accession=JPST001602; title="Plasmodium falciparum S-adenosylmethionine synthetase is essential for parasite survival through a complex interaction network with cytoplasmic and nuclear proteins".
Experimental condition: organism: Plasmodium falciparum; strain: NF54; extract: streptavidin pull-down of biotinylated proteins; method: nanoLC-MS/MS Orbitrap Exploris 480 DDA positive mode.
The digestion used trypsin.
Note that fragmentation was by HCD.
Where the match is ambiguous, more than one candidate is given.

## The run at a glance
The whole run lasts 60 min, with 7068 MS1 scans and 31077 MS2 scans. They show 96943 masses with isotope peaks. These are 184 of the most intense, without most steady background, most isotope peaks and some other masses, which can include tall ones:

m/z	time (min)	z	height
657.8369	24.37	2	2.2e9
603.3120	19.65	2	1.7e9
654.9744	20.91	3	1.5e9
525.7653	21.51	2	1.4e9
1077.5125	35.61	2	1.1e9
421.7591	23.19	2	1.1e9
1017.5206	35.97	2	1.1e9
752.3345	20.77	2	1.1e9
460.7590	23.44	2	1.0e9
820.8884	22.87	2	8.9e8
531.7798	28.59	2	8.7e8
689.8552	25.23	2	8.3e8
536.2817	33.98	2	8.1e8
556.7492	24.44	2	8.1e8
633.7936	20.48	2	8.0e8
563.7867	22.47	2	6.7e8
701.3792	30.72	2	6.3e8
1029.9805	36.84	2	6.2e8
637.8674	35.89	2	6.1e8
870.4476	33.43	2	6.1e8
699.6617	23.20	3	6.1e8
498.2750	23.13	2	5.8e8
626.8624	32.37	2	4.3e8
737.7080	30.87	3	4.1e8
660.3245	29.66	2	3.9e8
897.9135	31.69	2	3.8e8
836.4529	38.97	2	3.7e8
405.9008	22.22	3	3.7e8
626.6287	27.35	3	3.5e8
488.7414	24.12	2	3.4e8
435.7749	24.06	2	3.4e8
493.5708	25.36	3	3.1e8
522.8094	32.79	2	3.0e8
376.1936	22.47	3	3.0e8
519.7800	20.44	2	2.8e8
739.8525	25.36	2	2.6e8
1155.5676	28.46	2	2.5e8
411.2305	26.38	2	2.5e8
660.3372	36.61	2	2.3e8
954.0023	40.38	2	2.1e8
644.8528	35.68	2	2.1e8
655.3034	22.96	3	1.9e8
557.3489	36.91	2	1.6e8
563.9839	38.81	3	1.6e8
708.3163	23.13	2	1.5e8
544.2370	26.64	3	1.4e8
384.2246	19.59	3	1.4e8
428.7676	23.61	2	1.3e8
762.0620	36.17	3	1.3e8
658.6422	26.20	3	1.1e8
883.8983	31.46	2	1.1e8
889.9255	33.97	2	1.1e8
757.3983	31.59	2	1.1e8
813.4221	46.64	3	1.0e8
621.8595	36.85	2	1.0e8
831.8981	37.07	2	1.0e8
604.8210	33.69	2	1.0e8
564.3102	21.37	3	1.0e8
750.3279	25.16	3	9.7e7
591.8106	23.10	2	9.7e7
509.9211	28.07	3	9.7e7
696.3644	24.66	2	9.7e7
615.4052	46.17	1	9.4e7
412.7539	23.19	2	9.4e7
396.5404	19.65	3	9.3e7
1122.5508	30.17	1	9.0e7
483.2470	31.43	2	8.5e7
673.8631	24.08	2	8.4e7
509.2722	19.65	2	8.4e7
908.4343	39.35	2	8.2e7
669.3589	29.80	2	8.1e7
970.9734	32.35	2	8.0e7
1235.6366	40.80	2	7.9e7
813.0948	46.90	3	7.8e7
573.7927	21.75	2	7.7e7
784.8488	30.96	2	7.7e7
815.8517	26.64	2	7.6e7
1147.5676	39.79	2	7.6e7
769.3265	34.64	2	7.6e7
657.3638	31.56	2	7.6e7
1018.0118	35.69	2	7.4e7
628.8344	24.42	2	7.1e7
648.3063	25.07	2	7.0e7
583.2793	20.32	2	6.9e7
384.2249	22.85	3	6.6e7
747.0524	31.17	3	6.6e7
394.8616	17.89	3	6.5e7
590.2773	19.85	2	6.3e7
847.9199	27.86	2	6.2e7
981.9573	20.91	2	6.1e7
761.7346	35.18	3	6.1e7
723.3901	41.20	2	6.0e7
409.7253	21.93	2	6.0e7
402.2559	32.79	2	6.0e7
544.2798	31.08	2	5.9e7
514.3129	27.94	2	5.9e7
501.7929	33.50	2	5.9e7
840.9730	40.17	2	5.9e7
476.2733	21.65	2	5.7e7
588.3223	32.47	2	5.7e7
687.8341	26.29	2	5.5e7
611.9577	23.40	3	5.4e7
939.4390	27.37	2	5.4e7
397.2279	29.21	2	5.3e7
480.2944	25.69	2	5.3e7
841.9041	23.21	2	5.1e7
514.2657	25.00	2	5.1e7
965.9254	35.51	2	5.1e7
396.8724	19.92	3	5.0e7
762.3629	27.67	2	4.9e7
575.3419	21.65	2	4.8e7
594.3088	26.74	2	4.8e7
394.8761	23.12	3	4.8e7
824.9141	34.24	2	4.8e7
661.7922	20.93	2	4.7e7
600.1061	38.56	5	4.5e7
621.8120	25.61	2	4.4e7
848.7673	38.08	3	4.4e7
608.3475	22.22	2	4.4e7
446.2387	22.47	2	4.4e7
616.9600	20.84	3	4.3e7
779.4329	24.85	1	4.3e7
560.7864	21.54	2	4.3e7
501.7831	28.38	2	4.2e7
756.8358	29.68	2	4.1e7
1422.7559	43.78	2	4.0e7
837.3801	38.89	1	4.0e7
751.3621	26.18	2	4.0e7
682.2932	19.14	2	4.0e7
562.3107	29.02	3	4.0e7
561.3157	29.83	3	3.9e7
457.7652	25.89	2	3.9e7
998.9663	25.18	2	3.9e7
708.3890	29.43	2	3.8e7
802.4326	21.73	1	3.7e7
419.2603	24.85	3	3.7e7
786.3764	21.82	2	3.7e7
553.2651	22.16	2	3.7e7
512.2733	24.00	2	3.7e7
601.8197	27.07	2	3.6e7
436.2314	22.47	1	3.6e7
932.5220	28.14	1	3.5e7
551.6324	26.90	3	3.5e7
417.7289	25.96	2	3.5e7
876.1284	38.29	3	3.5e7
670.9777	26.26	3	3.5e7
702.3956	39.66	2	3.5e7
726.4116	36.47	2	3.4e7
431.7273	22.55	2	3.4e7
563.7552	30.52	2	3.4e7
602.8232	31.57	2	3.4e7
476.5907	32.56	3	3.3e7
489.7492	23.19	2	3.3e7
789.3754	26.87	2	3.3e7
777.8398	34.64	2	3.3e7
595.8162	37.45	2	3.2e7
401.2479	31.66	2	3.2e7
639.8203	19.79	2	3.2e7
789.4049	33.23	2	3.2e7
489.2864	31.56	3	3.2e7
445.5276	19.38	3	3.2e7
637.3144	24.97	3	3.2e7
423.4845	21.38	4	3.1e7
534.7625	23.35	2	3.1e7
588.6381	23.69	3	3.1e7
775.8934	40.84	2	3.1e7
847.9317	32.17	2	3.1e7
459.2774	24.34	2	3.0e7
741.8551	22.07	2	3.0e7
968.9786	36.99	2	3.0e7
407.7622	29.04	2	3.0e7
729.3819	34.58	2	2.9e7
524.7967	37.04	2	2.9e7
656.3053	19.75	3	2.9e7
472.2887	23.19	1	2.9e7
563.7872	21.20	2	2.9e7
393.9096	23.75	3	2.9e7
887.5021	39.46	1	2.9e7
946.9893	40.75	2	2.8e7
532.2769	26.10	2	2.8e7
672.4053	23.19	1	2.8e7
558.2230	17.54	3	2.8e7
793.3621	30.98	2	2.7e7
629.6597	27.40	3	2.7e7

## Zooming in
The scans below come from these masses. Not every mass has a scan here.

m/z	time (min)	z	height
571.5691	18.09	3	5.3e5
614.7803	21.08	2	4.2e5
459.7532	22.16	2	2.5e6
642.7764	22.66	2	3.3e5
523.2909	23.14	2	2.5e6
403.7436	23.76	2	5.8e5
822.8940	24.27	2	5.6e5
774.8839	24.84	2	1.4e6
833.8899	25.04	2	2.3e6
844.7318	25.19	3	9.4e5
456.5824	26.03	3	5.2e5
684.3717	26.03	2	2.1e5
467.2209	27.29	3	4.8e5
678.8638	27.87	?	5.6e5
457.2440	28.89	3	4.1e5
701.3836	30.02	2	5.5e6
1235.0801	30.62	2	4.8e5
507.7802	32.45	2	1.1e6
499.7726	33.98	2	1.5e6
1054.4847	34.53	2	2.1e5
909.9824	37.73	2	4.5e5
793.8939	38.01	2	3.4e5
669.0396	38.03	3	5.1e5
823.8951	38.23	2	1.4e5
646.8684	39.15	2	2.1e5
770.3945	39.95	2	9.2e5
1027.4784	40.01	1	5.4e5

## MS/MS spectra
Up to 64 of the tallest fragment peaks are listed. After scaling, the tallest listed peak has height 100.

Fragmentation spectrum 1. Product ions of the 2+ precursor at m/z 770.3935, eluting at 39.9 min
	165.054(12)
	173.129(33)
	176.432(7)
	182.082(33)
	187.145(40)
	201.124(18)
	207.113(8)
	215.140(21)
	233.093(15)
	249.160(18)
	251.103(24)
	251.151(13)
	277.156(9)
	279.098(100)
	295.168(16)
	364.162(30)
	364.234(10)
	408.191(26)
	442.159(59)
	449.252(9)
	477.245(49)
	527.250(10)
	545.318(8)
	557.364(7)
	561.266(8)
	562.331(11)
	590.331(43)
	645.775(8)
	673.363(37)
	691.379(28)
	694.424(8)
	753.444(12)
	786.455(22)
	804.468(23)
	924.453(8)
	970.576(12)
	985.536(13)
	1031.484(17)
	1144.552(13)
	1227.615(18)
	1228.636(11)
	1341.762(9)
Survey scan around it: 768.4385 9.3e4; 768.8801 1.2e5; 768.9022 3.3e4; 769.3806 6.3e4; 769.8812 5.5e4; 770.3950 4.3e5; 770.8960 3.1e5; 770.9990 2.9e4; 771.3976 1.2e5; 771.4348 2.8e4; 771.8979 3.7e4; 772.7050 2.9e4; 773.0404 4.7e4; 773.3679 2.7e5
Peak labels: 182.082 -> y1, 295.168 -> y2, 985.536 -> y8, 279.098 -> b2, 442.159 -> b3, 1031.484 -> b8, 1144.552 -> b9, 277.156 -> y2-H2O, 1227.615 -> b10-H2O, 251.103 -> a2, 364.162 -> internal PEH, 364.234 -> internal HLI, 477.245 -> internal IPEH, 590.331 -> internal PEHLI, 691.379 -> internal PEHLIT
Possible peptides:
  YDYIPEHLITLY | 99%

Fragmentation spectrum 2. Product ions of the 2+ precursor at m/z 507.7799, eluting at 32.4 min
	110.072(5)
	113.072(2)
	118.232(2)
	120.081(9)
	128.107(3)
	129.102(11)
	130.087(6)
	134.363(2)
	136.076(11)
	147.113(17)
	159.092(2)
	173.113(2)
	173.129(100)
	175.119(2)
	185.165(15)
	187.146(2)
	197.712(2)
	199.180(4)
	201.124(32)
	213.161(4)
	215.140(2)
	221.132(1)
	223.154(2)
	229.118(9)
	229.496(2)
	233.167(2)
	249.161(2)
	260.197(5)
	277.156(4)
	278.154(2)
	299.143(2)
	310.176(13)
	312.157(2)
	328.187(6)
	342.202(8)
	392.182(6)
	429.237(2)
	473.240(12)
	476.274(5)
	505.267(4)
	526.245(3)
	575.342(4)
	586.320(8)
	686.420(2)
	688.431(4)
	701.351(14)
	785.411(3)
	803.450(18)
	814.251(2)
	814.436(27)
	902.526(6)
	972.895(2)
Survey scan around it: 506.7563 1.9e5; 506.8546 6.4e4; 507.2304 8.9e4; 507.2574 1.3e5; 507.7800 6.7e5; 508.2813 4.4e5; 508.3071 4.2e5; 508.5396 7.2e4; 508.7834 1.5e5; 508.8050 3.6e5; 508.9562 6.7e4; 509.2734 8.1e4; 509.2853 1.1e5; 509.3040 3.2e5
Peak labels: 147.113 -> y1, 310.176 -> y2, 473.240 -> y3, 586.320 -> y4, 701.351 -> y5, 814.436 -> y6, 201.124 -> b2, 429.237 -> b4, 129.102 -> y1-H2O, 130.087 -> y1-NH3, 173.129 -> a2, 229.118 -> internal LD, 249.161 -> internal IY-CO, 277.156 -> internal IY, 342.202 -> internal LLD, 392.182 -> internal DIY, 505.267 -> internal LDIY, 136.076 -> Y immonium
Possible peptides:
  SLLDIYYK | 99%
Likely interfering peptide: IVDLVSELK (2+, m/z 508.31): 213.161 -> b2, 260.197 -> y2, 328.187 -> b3, 476.274 -> y4, 575.342 -> y5, 803.450 -> y7, 902.526 -> y8

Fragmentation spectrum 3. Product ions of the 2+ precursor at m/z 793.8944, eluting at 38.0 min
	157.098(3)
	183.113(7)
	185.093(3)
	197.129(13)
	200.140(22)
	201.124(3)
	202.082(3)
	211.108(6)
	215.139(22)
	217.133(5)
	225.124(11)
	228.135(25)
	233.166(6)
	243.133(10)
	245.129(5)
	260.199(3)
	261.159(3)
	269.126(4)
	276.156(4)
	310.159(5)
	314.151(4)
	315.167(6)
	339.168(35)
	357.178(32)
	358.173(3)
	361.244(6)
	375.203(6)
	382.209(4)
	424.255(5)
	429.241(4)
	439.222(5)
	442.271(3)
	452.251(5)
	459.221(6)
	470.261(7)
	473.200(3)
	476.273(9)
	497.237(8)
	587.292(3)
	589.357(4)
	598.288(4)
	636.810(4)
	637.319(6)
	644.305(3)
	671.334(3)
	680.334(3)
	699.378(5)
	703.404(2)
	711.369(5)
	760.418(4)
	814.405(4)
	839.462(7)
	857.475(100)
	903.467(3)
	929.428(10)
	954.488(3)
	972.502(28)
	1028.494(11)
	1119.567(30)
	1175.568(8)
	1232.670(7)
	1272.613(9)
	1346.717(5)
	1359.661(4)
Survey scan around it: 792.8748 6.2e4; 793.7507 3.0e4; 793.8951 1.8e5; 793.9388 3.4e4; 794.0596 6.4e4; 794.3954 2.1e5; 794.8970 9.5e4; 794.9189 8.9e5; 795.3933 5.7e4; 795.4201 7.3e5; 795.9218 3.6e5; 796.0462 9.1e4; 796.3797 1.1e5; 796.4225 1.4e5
Peak labels: 276.156 -> y2, 439.222 -> y3, 699.378 -> y5, 814.405 -> y6, 929.428 -> y7, 1028.494 -> y8, 1175.568 -> y9, 1272.613 -> y10, 636.810 -> y10++, 1359.661 -> y11, 680.334 -> y11++, 228.135 -> b2, 315.167 -> b3, 671.334 -> y11-H2O++, 211.108 -> b2-NH3, 200.140 -> a2
Possible peptides:
  LNSPFVDDLFYEK | 99%

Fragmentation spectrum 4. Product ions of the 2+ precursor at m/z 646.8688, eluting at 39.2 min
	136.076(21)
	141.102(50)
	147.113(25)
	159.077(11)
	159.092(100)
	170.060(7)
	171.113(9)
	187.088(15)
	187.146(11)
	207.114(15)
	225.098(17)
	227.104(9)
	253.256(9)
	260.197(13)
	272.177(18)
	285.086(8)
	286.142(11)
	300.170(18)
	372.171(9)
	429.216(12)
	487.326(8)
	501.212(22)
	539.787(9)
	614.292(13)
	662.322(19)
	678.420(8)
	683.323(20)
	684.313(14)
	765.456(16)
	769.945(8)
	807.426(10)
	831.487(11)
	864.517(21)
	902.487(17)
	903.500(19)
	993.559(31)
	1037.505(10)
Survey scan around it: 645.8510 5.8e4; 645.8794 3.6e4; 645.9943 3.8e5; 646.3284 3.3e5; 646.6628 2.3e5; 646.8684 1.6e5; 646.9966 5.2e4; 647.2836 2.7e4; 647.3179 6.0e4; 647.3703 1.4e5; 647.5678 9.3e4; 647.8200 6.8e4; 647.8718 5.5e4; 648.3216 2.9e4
Peak labels: 147.113 -> y1, 260.197 -> y2, 678.420 -> y6, 765.456 -> y7, 864.517 -> y8, 993.559 -> y9, 300.170 -> b2, 429.216 -> b3, 272.177 -> a2, 159.077 -> internal TG, 159.092 -> W immonium
Possible peptides:
  IWEVSTGFLLK | 99%

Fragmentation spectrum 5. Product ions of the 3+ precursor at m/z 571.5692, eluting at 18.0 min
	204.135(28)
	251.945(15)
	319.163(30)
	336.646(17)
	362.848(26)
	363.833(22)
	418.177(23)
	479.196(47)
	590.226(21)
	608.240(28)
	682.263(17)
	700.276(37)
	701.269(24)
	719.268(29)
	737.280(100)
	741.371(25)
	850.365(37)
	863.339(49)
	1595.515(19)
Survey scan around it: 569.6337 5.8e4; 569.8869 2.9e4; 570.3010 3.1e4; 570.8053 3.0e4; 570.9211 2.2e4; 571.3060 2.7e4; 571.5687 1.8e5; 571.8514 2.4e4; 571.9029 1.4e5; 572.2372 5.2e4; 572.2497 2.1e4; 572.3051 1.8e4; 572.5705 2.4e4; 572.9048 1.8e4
Peak labels: 204.135 -> y2, 319.163 -> y3, 479.196 -> y4, 608.240 -> y5, 737.280 -> y6, 850.365 -> y7, 700.276 -> b6, 863.339 -> b7, 590.226 -> y5-H2O, 719.268 -> y6-H2O, 682.263 -> b6-H2O
Possible peptides:
  VDHSTC[Carbamidomethyl]YLEEC[Carbamidomethyl]DGK | 99%

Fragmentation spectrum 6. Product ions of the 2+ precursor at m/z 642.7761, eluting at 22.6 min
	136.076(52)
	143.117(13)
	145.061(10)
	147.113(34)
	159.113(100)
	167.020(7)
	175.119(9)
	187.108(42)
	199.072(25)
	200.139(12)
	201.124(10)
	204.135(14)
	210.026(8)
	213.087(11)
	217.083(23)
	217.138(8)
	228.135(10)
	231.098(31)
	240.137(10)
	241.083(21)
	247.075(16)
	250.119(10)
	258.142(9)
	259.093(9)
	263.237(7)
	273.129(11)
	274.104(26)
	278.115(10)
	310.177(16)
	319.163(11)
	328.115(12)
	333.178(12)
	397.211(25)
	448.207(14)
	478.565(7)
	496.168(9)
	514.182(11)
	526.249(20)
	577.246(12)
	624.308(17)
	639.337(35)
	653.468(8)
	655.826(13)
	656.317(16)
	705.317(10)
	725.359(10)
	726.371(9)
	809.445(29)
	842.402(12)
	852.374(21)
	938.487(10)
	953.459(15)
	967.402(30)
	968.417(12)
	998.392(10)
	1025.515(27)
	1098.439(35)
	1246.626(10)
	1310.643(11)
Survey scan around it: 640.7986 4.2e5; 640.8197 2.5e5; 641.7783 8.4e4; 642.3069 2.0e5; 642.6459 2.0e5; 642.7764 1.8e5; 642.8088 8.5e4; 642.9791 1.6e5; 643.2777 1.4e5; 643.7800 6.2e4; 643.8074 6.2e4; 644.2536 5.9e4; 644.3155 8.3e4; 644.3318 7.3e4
Peak labels: 147.113 -> y1, 204.135 -> y2, 319.163 -> y3, 448.207 -> y4, 577.246 -> y5, 705.317 -> y6, 852.374 -> y7, 967.402 -> y8, 1098.439 -> y9, 187.108 -> b2, 159.113 -> a2
Possible peptides:
  SVMDFQEEDGK | 99%

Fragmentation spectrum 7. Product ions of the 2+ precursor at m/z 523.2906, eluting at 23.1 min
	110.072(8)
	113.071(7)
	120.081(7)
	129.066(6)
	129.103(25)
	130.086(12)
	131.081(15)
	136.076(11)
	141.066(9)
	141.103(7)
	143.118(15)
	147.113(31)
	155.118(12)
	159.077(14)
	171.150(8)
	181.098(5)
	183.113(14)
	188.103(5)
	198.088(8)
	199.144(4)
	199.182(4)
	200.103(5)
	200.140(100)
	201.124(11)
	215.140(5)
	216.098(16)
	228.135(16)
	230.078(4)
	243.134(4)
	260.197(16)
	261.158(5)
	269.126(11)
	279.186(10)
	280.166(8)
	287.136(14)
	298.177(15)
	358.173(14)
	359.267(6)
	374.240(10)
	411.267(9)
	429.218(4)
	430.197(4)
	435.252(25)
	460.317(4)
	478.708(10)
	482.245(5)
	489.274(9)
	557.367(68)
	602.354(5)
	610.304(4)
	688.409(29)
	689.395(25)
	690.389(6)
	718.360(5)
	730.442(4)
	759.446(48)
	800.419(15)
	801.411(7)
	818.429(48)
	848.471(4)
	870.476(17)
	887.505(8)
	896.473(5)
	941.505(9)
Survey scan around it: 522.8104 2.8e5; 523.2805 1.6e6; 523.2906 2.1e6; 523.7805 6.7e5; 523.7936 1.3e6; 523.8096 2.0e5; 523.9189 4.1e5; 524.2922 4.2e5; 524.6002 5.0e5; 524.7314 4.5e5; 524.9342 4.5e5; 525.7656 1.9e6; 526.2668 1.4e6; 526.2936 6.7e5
Peak labels: 147.113 -> y1, 260.197 -> y2, 359.267 -> y3, 460.317 -> y4, 557.367 -> y5, 279.186 -> y5++, 688.409 -> y6, 759.446 -> y7, 887.505 -> y8, 159.077 -> b2, 287.136 -> b3, 358.173 -> b4, 129.103 -> y1-H2O, 130.086 -> y1-NH3, 870.476 -> y8-NH3, 435.252 -> y8-H2O++, 141.066 -> b2-H2O, 269.126 -> b3-H2O, 131.081 -> a2, 183.113 -> internal TV-H2O, 188.103 -> internal SQ-CO, 198.088 -> internal SQ-H2O, 200.103 -> internal QA, 201.124 -> internal TV, 216.098 -> internal SQ, 280.166 -> internal PTV-H2O, 298.177 -> internal PTV, 429.218 -> internal MPTV
Possible peptides:
  ASQAMPTVIK | 99%

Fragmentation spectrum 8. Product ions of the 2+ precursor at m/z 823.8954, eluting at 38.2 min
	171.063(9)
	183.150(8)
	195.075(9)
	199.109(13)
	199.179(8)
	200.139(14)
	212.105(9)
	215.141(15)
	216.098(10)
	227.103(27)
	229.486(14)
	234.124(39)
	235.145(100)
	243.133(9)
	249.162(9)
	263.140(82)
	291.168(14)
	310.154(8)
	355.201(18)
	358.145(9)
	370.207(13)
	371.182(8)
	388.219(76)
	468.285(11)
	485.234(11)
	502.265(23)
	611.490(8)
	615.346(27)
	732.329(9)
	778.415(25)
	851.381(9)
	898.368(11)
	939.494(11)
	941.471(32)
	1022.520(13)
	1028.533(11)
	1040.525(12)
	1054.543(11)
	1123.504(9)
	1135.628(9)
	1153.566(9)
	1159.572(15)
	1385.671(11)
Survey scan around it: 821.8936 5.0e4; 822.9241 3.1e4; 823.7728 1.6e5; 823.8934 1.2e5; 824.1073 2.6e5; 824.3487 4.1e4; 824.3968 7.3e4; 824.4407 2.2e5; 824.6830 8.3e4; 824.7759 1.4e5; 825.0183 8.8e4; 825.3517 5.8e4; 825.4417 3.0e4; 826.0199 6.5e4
Peak labels: 1028.533 -> y8, 1159.572 -> y9, 1385.671 -> b11, 234.124 -> a2
Possible peptides:
  NFPEMYDVYILDK | 70%
Likely interfering peptide: YVIPEKLLDNETLYYLNPSGK (3+, m/z 823.77): 263.140 -> b2, 291.168 -> y3, 388.219 -> y4, 502.265 -> y5, 615.346 -> y6, 778.415 -> y7, 941.471 -> y8

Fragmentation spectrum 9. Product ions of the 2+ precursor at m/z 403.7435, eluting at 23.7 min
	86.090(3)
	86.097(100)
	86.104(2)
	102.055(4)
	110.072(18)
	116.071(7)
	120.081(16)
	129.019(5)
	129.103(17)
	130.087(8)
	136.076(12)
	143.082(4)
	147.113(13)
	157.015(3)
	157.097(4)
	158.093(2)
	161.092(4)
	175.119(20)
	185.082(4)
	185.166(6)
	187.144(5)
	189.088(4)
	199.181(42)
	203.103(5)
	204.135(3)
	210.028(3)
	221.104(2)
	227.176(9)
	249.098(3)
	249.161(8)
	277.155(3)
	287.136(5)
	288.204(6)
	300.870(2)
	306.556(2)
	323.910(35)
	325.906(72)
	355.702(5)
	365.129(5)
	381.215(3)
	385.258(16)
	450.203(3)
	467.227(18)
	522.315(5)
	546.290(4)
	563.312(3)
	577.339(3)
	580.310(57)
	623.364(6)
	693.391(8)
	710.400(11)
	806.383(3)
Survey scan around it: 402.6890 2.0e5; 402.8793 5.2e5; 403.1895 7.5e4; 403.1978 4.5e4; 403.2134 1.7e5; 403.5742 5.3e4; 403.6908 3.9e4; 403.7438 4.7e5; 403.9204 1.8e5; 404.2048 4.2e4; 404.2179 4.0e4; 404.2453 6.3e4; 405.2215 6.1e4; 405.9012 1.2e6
Peak labels: no assignments
Possible peptides: unassigned

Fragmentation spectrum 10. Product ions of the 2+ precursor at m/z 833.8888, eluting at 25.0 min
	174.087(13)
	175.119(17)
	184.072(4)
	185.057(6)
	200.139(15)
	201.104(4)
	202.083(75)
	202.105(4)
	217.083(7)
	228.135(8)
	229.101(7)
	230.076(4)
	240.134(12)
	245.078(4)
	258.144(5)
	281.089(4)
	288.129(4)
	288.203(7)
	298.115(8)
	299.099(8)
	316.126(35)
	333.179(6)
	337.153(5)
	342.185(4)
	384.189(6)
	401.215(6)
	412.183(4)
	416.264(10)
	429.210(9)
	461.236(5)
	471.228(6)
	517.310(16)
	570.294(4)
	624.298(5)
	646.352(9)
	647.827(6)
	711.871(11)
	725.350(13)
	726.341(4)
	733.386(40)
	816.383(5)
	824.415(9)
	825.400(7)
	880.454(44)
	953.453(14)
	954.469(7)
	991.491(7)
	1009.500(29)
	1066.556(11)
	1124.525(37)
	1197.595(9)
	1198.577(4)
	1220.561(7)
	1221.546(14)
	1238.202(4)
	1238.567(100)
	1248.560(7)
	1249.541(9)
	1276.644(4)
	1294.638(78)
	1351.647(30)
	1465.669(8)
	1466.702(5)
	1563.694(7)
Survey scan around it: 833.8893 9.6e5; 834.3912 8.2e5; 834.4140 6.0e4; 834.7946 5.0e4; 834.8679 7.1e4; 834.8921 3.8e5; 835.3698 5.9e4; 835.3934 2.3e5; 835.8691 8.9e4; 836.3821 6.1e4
Peak labels: 175.119 -> y1, 288.203 -> y2, 416.264 -> y3, 517.310 -> y4, 646.352 -> y5, 733.386 -> y6, 880.454 -> y7, 1009.500 -> y8, 1124.525 -> y9, 1238.567 -> y10, 1351.647 -> y11, 202.083 -> b2, 316.126 -> b3, 429.210 -> b4, 991.491 -> y8-H2O, 1220.561 -> y10-H2O, 1221.546 -> y10-NH3, 184.072 -> b2-H2O, 185.057 -> b2-NH3, 298.115 -> b3-H2O, 299.099 -> b3-NH3, 412.183 -> b4-NH3, 174.087 -> a2, 288.129 -> a3, 401.215 -> a4, 200.139 -> internal NI-CO, 217.083 -> internal SE, 228.135 -> internal NI, 230.076 -> internal ND, 245.078 -> internal DE
Possible peptides:
  NSNINDEFSETQLR | 99%

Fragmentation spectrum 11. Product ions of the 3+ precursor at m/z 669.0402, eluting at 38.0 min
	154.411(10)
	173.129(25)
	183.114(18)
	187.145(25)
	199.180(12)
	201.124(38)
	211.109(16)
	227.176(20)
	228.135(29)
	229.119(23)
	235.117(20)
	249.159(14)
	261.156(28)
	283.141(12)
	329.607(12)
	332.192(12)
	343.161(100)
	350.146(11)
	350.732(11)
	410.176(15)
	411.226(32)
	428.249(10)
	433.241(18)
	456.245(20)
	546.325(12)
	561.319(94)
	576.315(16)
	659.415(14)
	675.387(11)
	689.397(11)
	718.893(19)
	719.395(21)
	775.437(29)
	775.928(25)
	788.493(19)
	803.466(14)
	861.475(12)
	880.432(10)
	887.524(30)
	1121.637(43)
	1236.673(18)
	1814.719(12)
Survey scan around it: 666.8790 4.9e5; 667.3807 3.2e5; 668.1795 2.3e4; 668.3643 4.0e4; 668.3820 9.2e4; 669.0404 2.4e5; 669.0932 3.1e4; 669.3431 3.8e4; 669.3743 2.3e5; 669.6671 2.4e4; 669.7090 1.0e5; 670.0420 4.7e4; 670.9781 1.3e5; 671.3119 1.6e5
Peak labels: 261.156 -> y2, 332.192 -> y3, 433.241 -> y4, 546.325 -> y5, 659.415 -> y6, 887.524 -> y8, 1121.637 -> y10, 561.319 -> y10++, 1236.673 -> y11, 675.387 -> y12++, 718.893 -> y13++, 775.437 -> y14++, 228.135 -> b2, 343.161 -> b3, 456.245 -> b4, 211.109 -> b2-NH3, 428.249 -> a4, 173.129 -> internal LS-CO, 183.114 -> internal LS-H2O, 199.180 -> internal IL-CO, 201.124 -> internal LS, 227.176 -> internal IL, 229.119 -> internal DI, 350.146 -> internal DPH, 576.315 -> internal PHDII, 689.397 -> internal PHDIII, 719.395 -> y13++ isotope
Possible peptides:
  LNDILSLDPHDIIITANK | 99%

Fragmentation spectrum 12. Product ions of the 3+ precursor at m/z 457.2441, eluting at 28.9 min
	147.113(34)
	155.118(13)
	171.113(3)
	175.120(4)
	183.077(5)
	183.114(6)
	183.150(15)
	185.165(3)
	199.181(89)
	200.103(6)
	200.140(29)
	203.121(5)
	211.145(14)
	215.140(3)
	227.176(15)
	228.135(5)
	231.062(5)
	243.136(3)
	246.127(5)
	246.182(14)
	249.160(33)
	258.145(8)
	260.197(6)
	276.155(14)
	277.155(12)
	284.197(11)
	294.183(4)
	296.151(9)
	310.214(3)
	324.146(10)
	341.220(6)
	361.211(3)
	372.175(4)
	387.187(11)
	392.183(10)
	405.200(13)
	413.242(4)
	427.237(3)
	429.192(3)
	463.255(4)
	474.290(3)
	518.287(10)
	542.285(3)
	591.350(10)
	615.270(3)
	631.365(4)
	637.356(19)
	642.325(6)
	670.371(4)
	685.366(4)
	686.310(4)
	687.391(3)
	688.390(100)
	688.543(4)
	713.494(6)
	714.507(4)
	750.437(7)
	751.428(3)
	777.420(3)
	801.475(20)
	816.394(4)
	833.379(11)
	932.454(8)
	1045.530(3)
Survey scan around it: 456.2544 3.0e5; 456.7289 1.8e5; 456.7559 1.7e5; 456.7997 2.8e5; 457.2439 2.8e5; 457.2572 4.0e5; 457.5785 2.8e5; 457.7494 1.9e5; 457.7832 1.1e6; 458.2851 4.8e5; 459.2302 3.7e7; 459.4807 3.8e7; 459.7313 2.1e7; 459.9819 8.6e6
Peak labels: 147.113 -> y1, 615.270 -> y5, 686.310 -> y6, 833.379 -> y7, 932.454 -> y8, 1045.530 -> y9, 228.135 -> b2, 200.140 -> a2
Possible peptides:
  NIPLVFASHEDK | 90%
Likely interfering peptide: LIGLIEEK (2+, m/z 457.78): 227.176 -> b2, 276.155 -> y2, 284.197 -> b3, 405.200 -> y3, 631.365 -> y5, 688.390 -> y6, 801.475 -> y7

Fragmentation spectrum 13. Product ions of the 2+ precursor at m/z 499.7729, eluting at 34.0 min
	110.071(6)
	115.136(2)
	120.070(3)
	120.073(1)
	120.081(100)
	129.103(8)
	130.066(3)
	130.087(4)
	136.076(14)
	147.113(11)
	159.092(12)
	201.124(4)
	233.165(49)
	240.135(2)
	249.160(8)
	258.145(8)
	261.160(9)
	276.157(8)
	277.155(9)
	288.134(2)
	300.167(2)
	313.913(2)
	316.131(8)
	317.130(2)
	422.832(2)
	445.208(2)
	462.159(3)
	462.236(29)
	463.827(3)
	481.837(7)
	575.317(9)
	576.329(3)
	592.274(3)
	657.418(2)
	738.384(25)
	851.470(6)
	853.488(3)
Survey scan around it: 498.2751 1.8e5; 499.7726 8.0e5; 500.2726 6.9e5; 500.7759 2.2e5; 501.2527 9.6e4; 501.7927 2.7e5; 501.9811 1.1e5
Peak labels: 147.113 -> y1, 276.157 -> y2, 462.236 -> y3, 575.317 -> y4, 738.384 -> y5, 851.470 -> y6, 261.160 -> b2, 129.103 -> y1-H2O, 130.087 -> y1-NH3, 258.145 -> y2-H2O, 445.208 -> y3-NH3, 233.165 -> a2, 249.160 -> internal LY-CO, 277.155 -> internal LY, 288.134 -> internal WE-CO, 316.131 -> internal WE, 120.081 -> F immonium, 136.076 -> Y immonium, 159.092 -> W immonium
Possible peptides:
  FLYIWEK | 99%

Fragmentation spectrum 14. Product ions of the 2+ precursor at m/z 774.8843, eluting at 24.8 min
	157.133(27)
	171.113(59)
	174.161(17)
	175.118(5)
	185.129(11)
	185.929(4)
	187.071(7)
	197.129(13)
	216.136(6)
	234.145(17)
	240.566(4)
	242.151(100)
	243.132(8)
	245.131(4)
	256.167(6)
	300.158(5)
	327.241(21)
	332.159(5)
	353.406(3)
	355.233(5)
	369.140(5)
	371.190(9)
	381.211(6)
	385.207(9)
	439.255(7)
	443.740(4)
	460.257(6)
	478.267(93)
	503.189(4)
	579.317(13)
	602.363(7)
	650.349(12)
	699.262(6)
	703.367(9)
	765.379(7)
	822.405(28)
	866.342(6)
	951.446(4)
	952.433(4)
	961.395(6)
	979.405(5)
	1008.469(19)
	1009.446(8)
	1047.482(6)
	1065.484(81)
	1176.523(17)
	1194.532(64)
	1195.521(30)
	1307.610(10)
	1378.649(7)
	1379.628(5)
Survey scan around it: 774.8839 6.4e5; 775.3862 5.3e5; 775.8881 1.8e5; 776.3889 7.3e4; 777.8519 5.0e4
Peak labels: 234.145 -> y2, 381.211 -> y3, 478.267 -> y4, 579.317 -> y5, 650.349 -> y6, 765.379 -> y7, 822.405 -> y8, 951.446 -> y9, 1008.469 -> y10, 1065.484 -> y11, 1194.532 -> y12, 1307.610 -> y13, 1378.649 -> y14, 171.113 -> b2, 242.151 -> b3, 355.233 -> b4, 216.136 -> y2-H2O, 460.257 -> y4-H2O, 1047.482 -> y11-H2O, 1176.523 -> y12-H2O, 952.433 -> b11-H2O, 327.241 -> a4, 157.133 -> internal AI-CO, 185.129 -> internal AI, 187.071 -> internal EG, 243.132 -> internal IE, 245.131 -> internal PF, 256.167 -> internal AAI, 300.158 -> internal IEG, 332.159 -> internal PFS, 371.190 -> internal AIEG, 385.207 -> internal AAIE
Possible peptides:
  VAAIEGGEGDATPFSK | 99%

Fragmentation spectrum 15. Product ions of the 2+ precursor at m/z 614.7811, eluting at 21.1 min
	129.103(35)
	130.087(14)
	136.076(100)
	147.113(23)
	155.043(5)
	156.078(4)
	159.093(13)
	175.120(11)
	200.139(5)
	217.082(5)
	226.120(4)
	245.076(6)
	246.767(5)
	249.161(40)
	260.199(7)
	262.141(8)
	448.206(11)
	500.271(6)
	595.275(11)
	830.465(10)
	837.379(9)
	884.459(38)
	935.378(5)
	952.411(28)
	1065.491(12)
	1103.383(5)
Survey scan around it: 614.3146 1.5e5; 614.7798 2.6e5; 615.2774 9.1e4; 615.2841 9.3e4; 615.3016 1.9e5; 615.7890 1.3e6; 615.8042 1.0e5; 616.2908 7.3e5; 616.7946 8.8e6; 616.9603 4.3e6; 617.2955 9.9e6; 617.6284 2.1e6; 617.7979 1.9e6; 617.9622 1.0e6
Peak labels: 147.113 -> y1, 262.141 -> y2, 448.206 -> y4, 595.275 -> y5, 837.379 -> y7, 952.411 -> y8, 1065.491 -> y9, 129.103 -> y1-H2O, 130.087 -> y1-NH3, 935.378 -> y8-NH3, 249.161 -> a2, 217.082 -> internal ED-CO, 245.076 -> internal ED, 136.076 -> Y immonium
Possible peptides:
  YLDNQFGEDK | 99%

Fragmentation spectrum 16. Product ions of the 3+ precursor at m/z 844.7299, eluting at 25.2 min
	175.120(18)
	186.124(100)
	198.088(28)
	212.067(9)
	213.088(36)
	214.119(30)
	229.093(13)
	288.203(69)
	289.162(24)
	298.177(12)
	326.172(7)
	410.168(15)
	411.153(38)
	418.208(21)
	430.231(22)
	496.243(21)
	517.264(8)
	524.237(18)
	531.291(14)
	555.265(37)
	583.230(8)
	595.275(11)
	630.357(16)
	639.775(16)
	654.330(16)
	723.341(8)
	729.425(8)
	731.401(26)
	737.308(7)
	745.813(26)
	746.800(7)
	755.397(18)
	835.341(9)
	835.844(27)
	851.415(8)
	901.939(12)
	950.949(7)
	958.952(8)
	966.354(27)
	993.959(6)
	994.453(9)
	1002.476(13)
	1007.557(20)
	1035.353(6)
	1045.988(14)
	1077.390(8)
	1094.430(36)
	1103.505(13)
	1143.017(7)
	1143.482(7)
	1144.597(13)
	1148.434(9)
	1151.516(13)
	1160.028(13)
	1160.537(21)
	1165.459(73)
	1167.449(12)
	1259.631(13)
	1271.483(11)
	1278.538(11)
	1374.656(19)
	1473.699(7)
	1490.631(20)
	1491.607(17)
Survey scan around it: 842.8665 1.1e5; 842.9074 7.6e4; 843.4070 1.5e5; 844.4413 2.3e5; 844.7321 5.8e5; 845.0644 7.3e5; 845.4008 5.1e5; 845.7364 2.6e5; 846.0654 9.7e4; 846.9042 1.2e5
Peak labels: 175.120 -> y1, 288.203 -> y2, 531.291 -> y4, 630.357 -> y5, 731.401 -> y6, 1007.557 -> y8, 1144.597 -> y9, 1259.631 -> y10, 1374.656 -> y11, 851.415 -> y14++, 901.939 -> y15++, 958.952 -> y16++, 1002.476 -> y17++, 1045.988 -> y18++, 1160.028 -> y20++, 214.119 -> b2, 993.959 -> y17-NH3++, 1151.516 -> y20-NH3++, 835.844 -> b15-H2O++, 186.124 -> a2, 994.453 -> y17-NH3++ isotope, 1160.537 -> y20++ isotope
Possible peptides:
  NVNNSSNTNNVDDHYITVQDIR | 99%

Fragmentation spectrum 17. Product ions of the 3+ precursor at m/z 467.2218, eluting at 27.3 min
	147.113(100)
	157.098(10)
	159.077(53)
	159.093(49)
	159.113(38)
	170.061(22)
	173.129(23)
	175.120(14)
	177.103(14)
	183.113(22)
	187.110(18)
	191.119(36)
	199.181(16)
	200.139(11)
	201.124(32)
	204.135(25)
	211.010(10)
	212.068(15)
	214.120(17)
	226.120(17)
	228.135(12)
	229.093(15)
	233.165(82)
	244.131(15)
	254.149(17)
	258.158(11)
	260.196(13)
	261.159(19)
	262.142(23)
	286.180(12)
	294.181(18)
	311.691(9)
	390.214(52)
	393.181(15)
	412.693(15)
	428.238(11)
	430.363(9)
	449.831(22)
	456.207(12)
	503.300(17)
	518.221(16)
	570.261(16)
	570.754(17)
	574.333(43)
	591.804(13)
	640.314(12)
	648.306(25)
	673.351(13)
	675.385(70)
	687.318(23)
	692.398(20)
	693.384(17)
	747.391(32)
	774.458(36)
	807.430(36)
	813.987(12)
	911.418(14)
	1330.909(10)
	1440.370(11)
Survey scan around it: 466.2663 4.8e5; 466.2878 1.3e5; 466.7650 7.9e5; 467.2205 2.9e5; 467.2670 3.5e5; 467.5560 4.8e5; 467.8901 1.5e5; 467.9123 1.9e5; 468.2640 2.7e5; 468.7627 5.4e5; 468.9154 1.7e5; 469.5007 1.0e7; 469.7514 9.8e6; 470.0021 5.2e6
Peak labels: 147.113 -> y1, 262.142 -> y2, 393.181 -> y3, 687.318 -> y5, 412.693 -> y6++, 911.418 -> y7, 456.207 -> y7++, 570.261 -> y9++, 261.159 -> b2, 244.131 -> y2-H2O, 233.165 -> a2
Possible peptides:
  FINNSHFFMDK | 99%

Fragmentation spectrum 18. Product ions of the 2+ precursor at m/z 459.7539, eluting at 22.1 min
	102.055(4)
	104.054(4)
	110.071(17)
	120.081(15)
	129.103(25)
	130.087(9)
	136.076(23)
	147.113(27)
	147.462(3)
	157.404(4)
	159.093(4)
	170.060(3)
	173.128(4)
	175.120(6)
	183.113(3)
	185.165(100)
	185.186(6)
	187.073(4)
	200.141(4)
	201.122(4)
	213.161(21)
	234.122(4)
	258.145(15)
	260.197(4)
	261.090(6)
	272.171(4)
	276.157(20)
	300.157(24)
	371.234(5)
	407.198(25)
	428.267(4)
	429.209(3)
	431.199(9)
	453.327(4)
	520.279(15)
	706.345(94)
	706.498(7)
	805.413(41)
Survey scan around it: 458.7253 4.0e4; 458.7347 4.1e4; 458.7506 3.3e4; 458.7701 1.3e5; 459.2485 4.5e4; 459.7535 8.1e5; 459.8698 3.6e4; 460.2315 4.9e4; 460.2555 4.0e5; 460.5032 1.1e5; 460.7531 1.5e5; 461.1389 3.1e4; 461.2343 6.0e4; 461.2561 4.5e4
Peak labels: 147.113 -> y1, 276.157 -> y2, 407.198 -> y3, 520.279 -> y4, 706.345 -> y6, 805.413 -> y7, 213.161 -> b2, 129.103 -> y1-H2O, 130.087 -> y1-NH3, 258.145 -> y2-H2O, 185.165 -> a2, 187.073 -> internal GE, 261.090 -> internal ME, 300.157 -> internal GEI, 431.199 -> internal GEIM, 102.055 -> E immonium, 104.054 -> M immonium
Possible peptides:
  IVGEIMEK | 99%

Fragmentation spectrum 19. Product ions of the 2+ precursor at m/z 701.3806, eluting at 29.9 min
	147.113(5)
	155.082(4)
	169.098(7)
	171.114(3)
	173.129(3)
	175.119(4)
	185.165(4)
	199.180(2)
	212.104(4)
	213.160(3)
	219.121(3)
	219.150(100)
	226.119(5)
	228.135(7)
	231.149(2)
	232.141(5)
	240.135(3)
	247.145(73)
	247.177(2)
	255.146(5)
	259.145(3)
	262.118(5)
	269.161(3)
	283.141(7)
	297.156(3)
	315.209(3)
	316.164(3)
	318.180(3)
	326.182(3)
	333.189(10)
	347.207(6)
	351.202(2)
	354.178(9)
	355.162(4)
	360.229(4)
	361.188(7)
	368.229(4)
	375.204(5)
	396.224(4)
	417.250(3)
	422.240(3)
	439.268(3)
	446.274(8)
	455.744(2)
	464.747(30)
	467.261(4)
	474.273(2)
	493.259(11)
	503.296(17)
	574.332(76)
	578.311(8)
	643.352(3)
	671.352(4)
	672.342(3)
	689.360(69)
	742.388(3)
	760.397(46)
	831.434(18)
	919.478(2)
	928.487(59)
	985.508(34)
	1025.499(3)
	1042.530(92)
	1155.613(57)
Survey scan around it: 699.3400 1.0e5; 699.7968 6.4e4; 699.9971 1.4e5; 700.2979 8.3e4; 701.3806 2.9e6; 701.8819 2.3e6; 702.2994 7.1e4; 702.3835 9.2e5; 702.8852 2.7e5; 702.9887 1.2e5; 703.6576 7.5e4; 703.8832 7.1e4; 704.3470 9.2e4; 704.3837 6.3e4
Peak labels: 175.119 -> y1, 232.141 -> y2, 333.189 -> y3, 446.274 -> y4, 503.296 -> y5, 574.332 -> y6, 689.360 -> y7, 760.397 -> y8, 831.434 -> y9, 928.487 -> y10, 464.747 -> y10++, 985.508 -> y11, 493.259 -> y11++, 1042.530 -> y12, 1155.613 -> y13, 578.311 -> y13++, 247.145 -> b2, 360.229 -> b3, 417.250 -> b4, 474.273 -> b5, 316.164 -> y3-NH3, 671.352 -> y7-H2O, 742.388 -> y8-H2O, 455.744 -> y10-H2O++, 1025.499 -> y12-NH3, 219.150 -> a2, 155.082 -> internal GP, 169.098 -> internal PA, 171.114 -> internal LG, 185.165 -> internal VL-CO, 212.104 -> internal GGP, 213.160 -> internal VL, 226.119 -> internal GPA, 228.135 -> internal LGG, 240.135 -> internal PAA, 283.141 -> internal GGPA, 297.156 -> internal GPAA, 355.162 -> internal PAAD
Possible peptides:
  FVLGGPAADAGLTGR | 99%

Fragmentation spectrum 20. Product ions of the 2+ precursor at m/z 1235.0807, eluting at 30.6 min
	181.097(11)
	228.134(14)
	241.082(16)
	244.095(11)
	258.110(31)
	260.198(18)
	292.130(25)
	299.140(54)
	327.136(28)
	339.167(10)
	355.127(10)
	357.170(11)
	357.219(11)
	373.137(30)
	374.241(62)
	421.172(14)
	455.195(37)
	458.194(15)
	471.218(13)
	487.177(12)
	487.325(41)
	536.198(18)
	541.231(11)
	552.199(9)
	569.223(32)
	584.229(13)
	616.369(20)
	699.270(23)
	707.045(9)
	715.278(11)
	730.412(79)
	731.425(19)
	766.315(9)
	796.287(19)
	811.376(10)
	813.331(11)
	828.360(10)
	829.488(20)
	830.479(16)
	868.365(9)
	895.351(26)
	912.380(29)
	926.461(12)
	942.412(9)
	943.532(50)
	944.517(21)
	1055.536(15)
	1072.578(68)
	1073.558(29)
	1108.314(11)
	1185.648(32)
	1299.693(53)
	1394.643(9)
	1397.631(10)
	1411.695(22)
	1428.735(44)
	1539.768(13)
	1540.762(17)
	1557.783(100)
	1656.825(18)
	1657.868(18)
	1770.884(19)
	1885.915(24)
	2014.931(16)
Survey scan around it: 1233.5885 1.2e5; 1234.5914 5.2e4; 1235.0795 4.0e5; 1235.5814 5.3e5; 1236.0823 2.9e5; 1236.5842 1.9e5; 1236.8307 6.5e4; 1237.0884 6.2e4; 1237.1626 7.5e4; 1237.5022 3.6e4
Peak labels: 260.198 -> y2, 374.241 -> y3, 487.325 -> y4, 616.369 -> y5, 730.412 -> y6, 829.488 -> y7, 943.532 -> y8, 1072.578 -> y9, 1185.648 -> y10, 1299.693 -> y11, 1428.735 -> y12, 1557.783 -> y13, 1656.825 -> y14, 1770.884 -> y15, 1885.915 -> y16, 2014.931 -> y17, 327.136 -> b2, 455.195 -> b3, 584.229 -> b4, 699.270 -> b5, 912.380 -> b7, 357.219 -> y3-NH3, 1055.536 -> y9-NH3, 1411.695 -> y12-NH3, 1539.768 -> y13-H2O, 1540.762 -> y13-NH3, 796.287 -> b6-NH3, 895.351 -> b7-NH3, 299.140 -> a2, 228.134 -> internal NI, 244.095 -> internal EN, 258.110 -> internal QE, 292.130 -> internal YQ, 355.127 -> internal QED-H2O, 373.137 -> internal QED, 421.172 -> internal YQE, 471.218 -> internal NIEN, 487.177 -> internal QEDN, 536.198 -> internal YQED
Possible peptides:
  YYQEDNVEENIENVNEINIK | 99%

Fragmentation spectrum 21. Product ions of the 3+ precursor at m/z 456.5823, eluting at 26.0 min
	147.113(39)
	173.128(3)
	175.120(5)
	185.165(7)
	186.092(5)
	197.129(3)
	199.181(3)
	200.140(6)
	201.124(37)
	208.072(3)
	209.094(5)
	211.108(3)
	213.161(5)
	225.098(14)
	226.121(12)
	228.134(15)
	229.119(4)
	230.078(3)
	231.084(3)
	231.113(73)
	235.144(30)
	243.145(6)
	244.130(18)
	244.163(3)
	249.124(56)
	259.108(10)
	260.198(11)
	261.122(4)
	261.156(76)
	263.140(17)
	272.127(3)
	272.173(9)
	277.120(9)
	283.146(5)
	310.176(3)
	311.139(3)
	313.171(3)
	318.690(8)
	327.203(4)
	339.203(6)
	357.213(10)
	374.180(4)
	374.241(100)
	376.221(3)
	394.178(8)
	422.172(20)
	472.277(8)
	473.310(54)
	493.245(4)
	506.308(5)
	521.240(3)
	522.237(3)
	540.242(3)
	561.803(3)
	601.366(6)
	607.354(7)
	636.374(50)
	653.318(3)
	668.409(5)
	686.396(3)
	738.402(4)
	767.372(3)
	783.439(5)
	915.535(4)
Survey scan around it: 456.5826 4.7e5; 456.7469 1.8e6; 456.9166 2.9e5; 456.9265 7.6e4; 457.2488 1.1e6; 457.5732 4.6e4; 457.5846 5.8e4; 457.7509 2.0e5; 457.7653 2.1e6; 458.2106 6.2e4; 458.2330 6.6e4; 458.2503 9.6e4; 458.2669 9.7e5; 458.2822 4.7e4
Peak labels: 147.113 -> y1, 260.198 -> y2, 374.241 -> y3, 244.163 -> y4++, 601.366 -> y5, 915.535 -> y8, 229.119 -> b2, 540.242 -> b5, 653.318 -> b6, 767.372 -> b7, 357.213 -> y3-NH3, 561.803 -> y10-NH3++, 211.108 -> b2-H2O, 522.237 -> b5-H2O, 201.124 -> a2
Possible peptides:
  DLSHSINNINLK | 99%

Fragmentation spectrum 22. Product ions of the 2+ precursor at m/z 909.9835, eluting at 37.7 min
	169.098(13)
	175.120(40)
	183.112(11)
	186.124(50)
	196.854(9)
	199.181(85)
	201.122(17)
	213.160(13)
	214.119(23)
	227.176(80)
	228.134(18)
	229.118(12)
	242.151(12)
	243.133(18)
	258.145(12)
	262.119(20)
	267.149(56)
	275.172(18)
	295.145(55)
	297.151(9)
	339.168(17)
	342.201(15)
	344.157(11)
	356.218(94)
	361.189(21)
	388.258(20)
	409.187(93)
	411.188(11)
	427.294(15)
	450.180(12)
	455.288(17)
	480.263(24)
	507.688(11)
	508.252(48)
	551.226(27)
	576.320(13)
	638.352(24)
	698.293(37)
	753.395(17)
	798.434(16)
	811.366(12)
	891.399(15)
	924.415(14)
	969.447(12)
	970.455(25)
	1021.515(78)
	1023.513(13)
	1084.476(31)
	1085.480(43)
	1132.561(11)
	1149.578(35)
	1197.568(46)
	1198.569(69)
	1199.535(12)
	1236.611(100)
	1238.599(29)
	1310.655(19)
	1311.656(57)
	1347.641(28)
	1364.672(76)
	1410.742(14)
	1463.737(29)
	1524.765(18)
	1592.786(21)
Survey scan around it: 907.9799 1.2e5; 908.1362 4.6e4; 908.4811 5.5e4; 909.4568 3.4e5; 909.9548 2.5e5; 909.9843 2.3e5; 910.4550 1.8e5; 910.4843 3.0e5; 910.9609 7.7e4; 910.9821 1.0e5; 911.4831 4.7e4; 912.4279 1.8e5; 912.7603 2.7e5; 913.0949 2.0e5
Peak labels: 175.120 -> y1, 450.180 -> y3, 551.226 -> y4, 698.293 -> y5, 1021.515 -> y8, 1149.578 -> y9, 1236.611 -> y10, 1364.672 -> y11, 1463.737 -> y12, 1592.786 -> y13, 227.176 -> b2, 356.218 -> b3, 455.288 -> b4, 798.434 -> b7, 891.399 -> y7-NH3, 1132.561 -> y9-NH3, 1347.641 -> y11-NH3, 199.181 -> a2, 427.294 -> a4, 201.122 -> internal EV-CO, 228.134 -> internal VQ, 229.118 -> internal EV, 242.151 -> internal QL, 243.133 -> internal LE, 342.201 -> internal LEV, 344.157 -> internal QSQ
Possible peptides:
  LLEVQSQLPIFTC[Carbamidomethyl]DR | 90%
Likely interfering peptide: FFNVIIDTDDSYLQK (2+, m/z 909.46): 275.172 -> y2, 295.145 -> b2, 388.258 -> y3, 409.187 -> b3, 638.352 -> y5, 1084.476 -> y9, 1197.568 -> y10, 1310.655 -> y11

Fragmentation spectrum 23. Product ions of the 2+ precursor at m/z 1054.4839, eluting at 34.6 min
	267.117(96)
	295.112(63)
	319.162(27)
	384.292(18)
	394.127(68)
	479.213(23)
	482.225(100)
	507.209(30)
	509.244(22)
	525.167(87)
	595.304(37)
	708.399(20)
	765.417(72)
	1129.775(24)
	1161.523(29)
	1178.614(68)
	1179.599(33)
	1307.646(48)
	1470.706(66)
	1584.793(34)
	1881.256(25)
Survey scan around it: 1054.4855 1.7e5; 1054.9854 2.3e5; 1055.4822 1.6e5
Peak labels: 319.162 -> y3, 482.225 -> y4, 595.304 -> y5, 708.399 -> y6, 765.417 -> y7, 1178.614 -> y11, 1307.646 -> y12, 1470.706 -> y13, 295.112 -> b2, 525.167 -> b4, 267.117 -> a2, 394.127 -> internal YDD, 507.209 -> internal YDDI
Possible peptides:
  MYDDIYEGENIGLIYGDK | 99%

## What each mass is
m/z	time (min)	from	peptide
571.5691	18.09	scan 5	VDHSTC[Carbamidomethyl]YLEEC[Carbamidomethyl]DGK
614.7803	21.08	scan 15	YLDNQFGEDK
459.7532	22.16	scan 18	IVGEIMEK
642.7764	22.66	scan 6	SVMDFQEEDGK
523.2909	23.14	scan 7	ASQAMPTVIK
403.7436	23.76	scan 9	unknown
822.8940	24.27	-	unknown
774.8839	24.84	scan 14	VAAIEGGEGDATPFSK
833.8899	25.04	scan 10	NSNINDEFSETQLR
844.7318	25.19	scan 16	NVNNSSNTNNVDDHYITVQDIR
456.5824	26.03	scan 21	DLSHSINNINLK
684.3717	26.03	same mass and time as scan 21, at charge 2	DLSHSINNINLK
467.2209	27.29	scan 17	FINNSHFFMDK
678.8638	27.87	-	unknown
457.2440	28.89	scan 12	NIPLVFASHEDK
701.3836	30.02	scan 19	FVLGGPAADAGLTGR
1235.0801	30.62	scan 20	YYQEDNVEENIENVNEINIK
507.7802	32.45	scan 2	SLLDIYYK
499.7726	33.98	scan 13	FLYIWEK
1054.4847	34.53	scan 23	MYDDIYEGENIGLIYGDK
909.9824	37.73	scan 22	LLEVQSQLPIFTC[Carbamidomethyl]DR
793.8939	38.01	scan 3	LNSPFVDDLFYEK
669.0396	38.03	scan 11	LNDILSLDPHDIIITANK
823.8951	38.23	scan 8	NFPEMYDVYILDK (uncertain)
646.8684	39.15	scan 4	IWEVSTGFLLK
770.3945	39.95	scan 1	YDYIPEHLITLY
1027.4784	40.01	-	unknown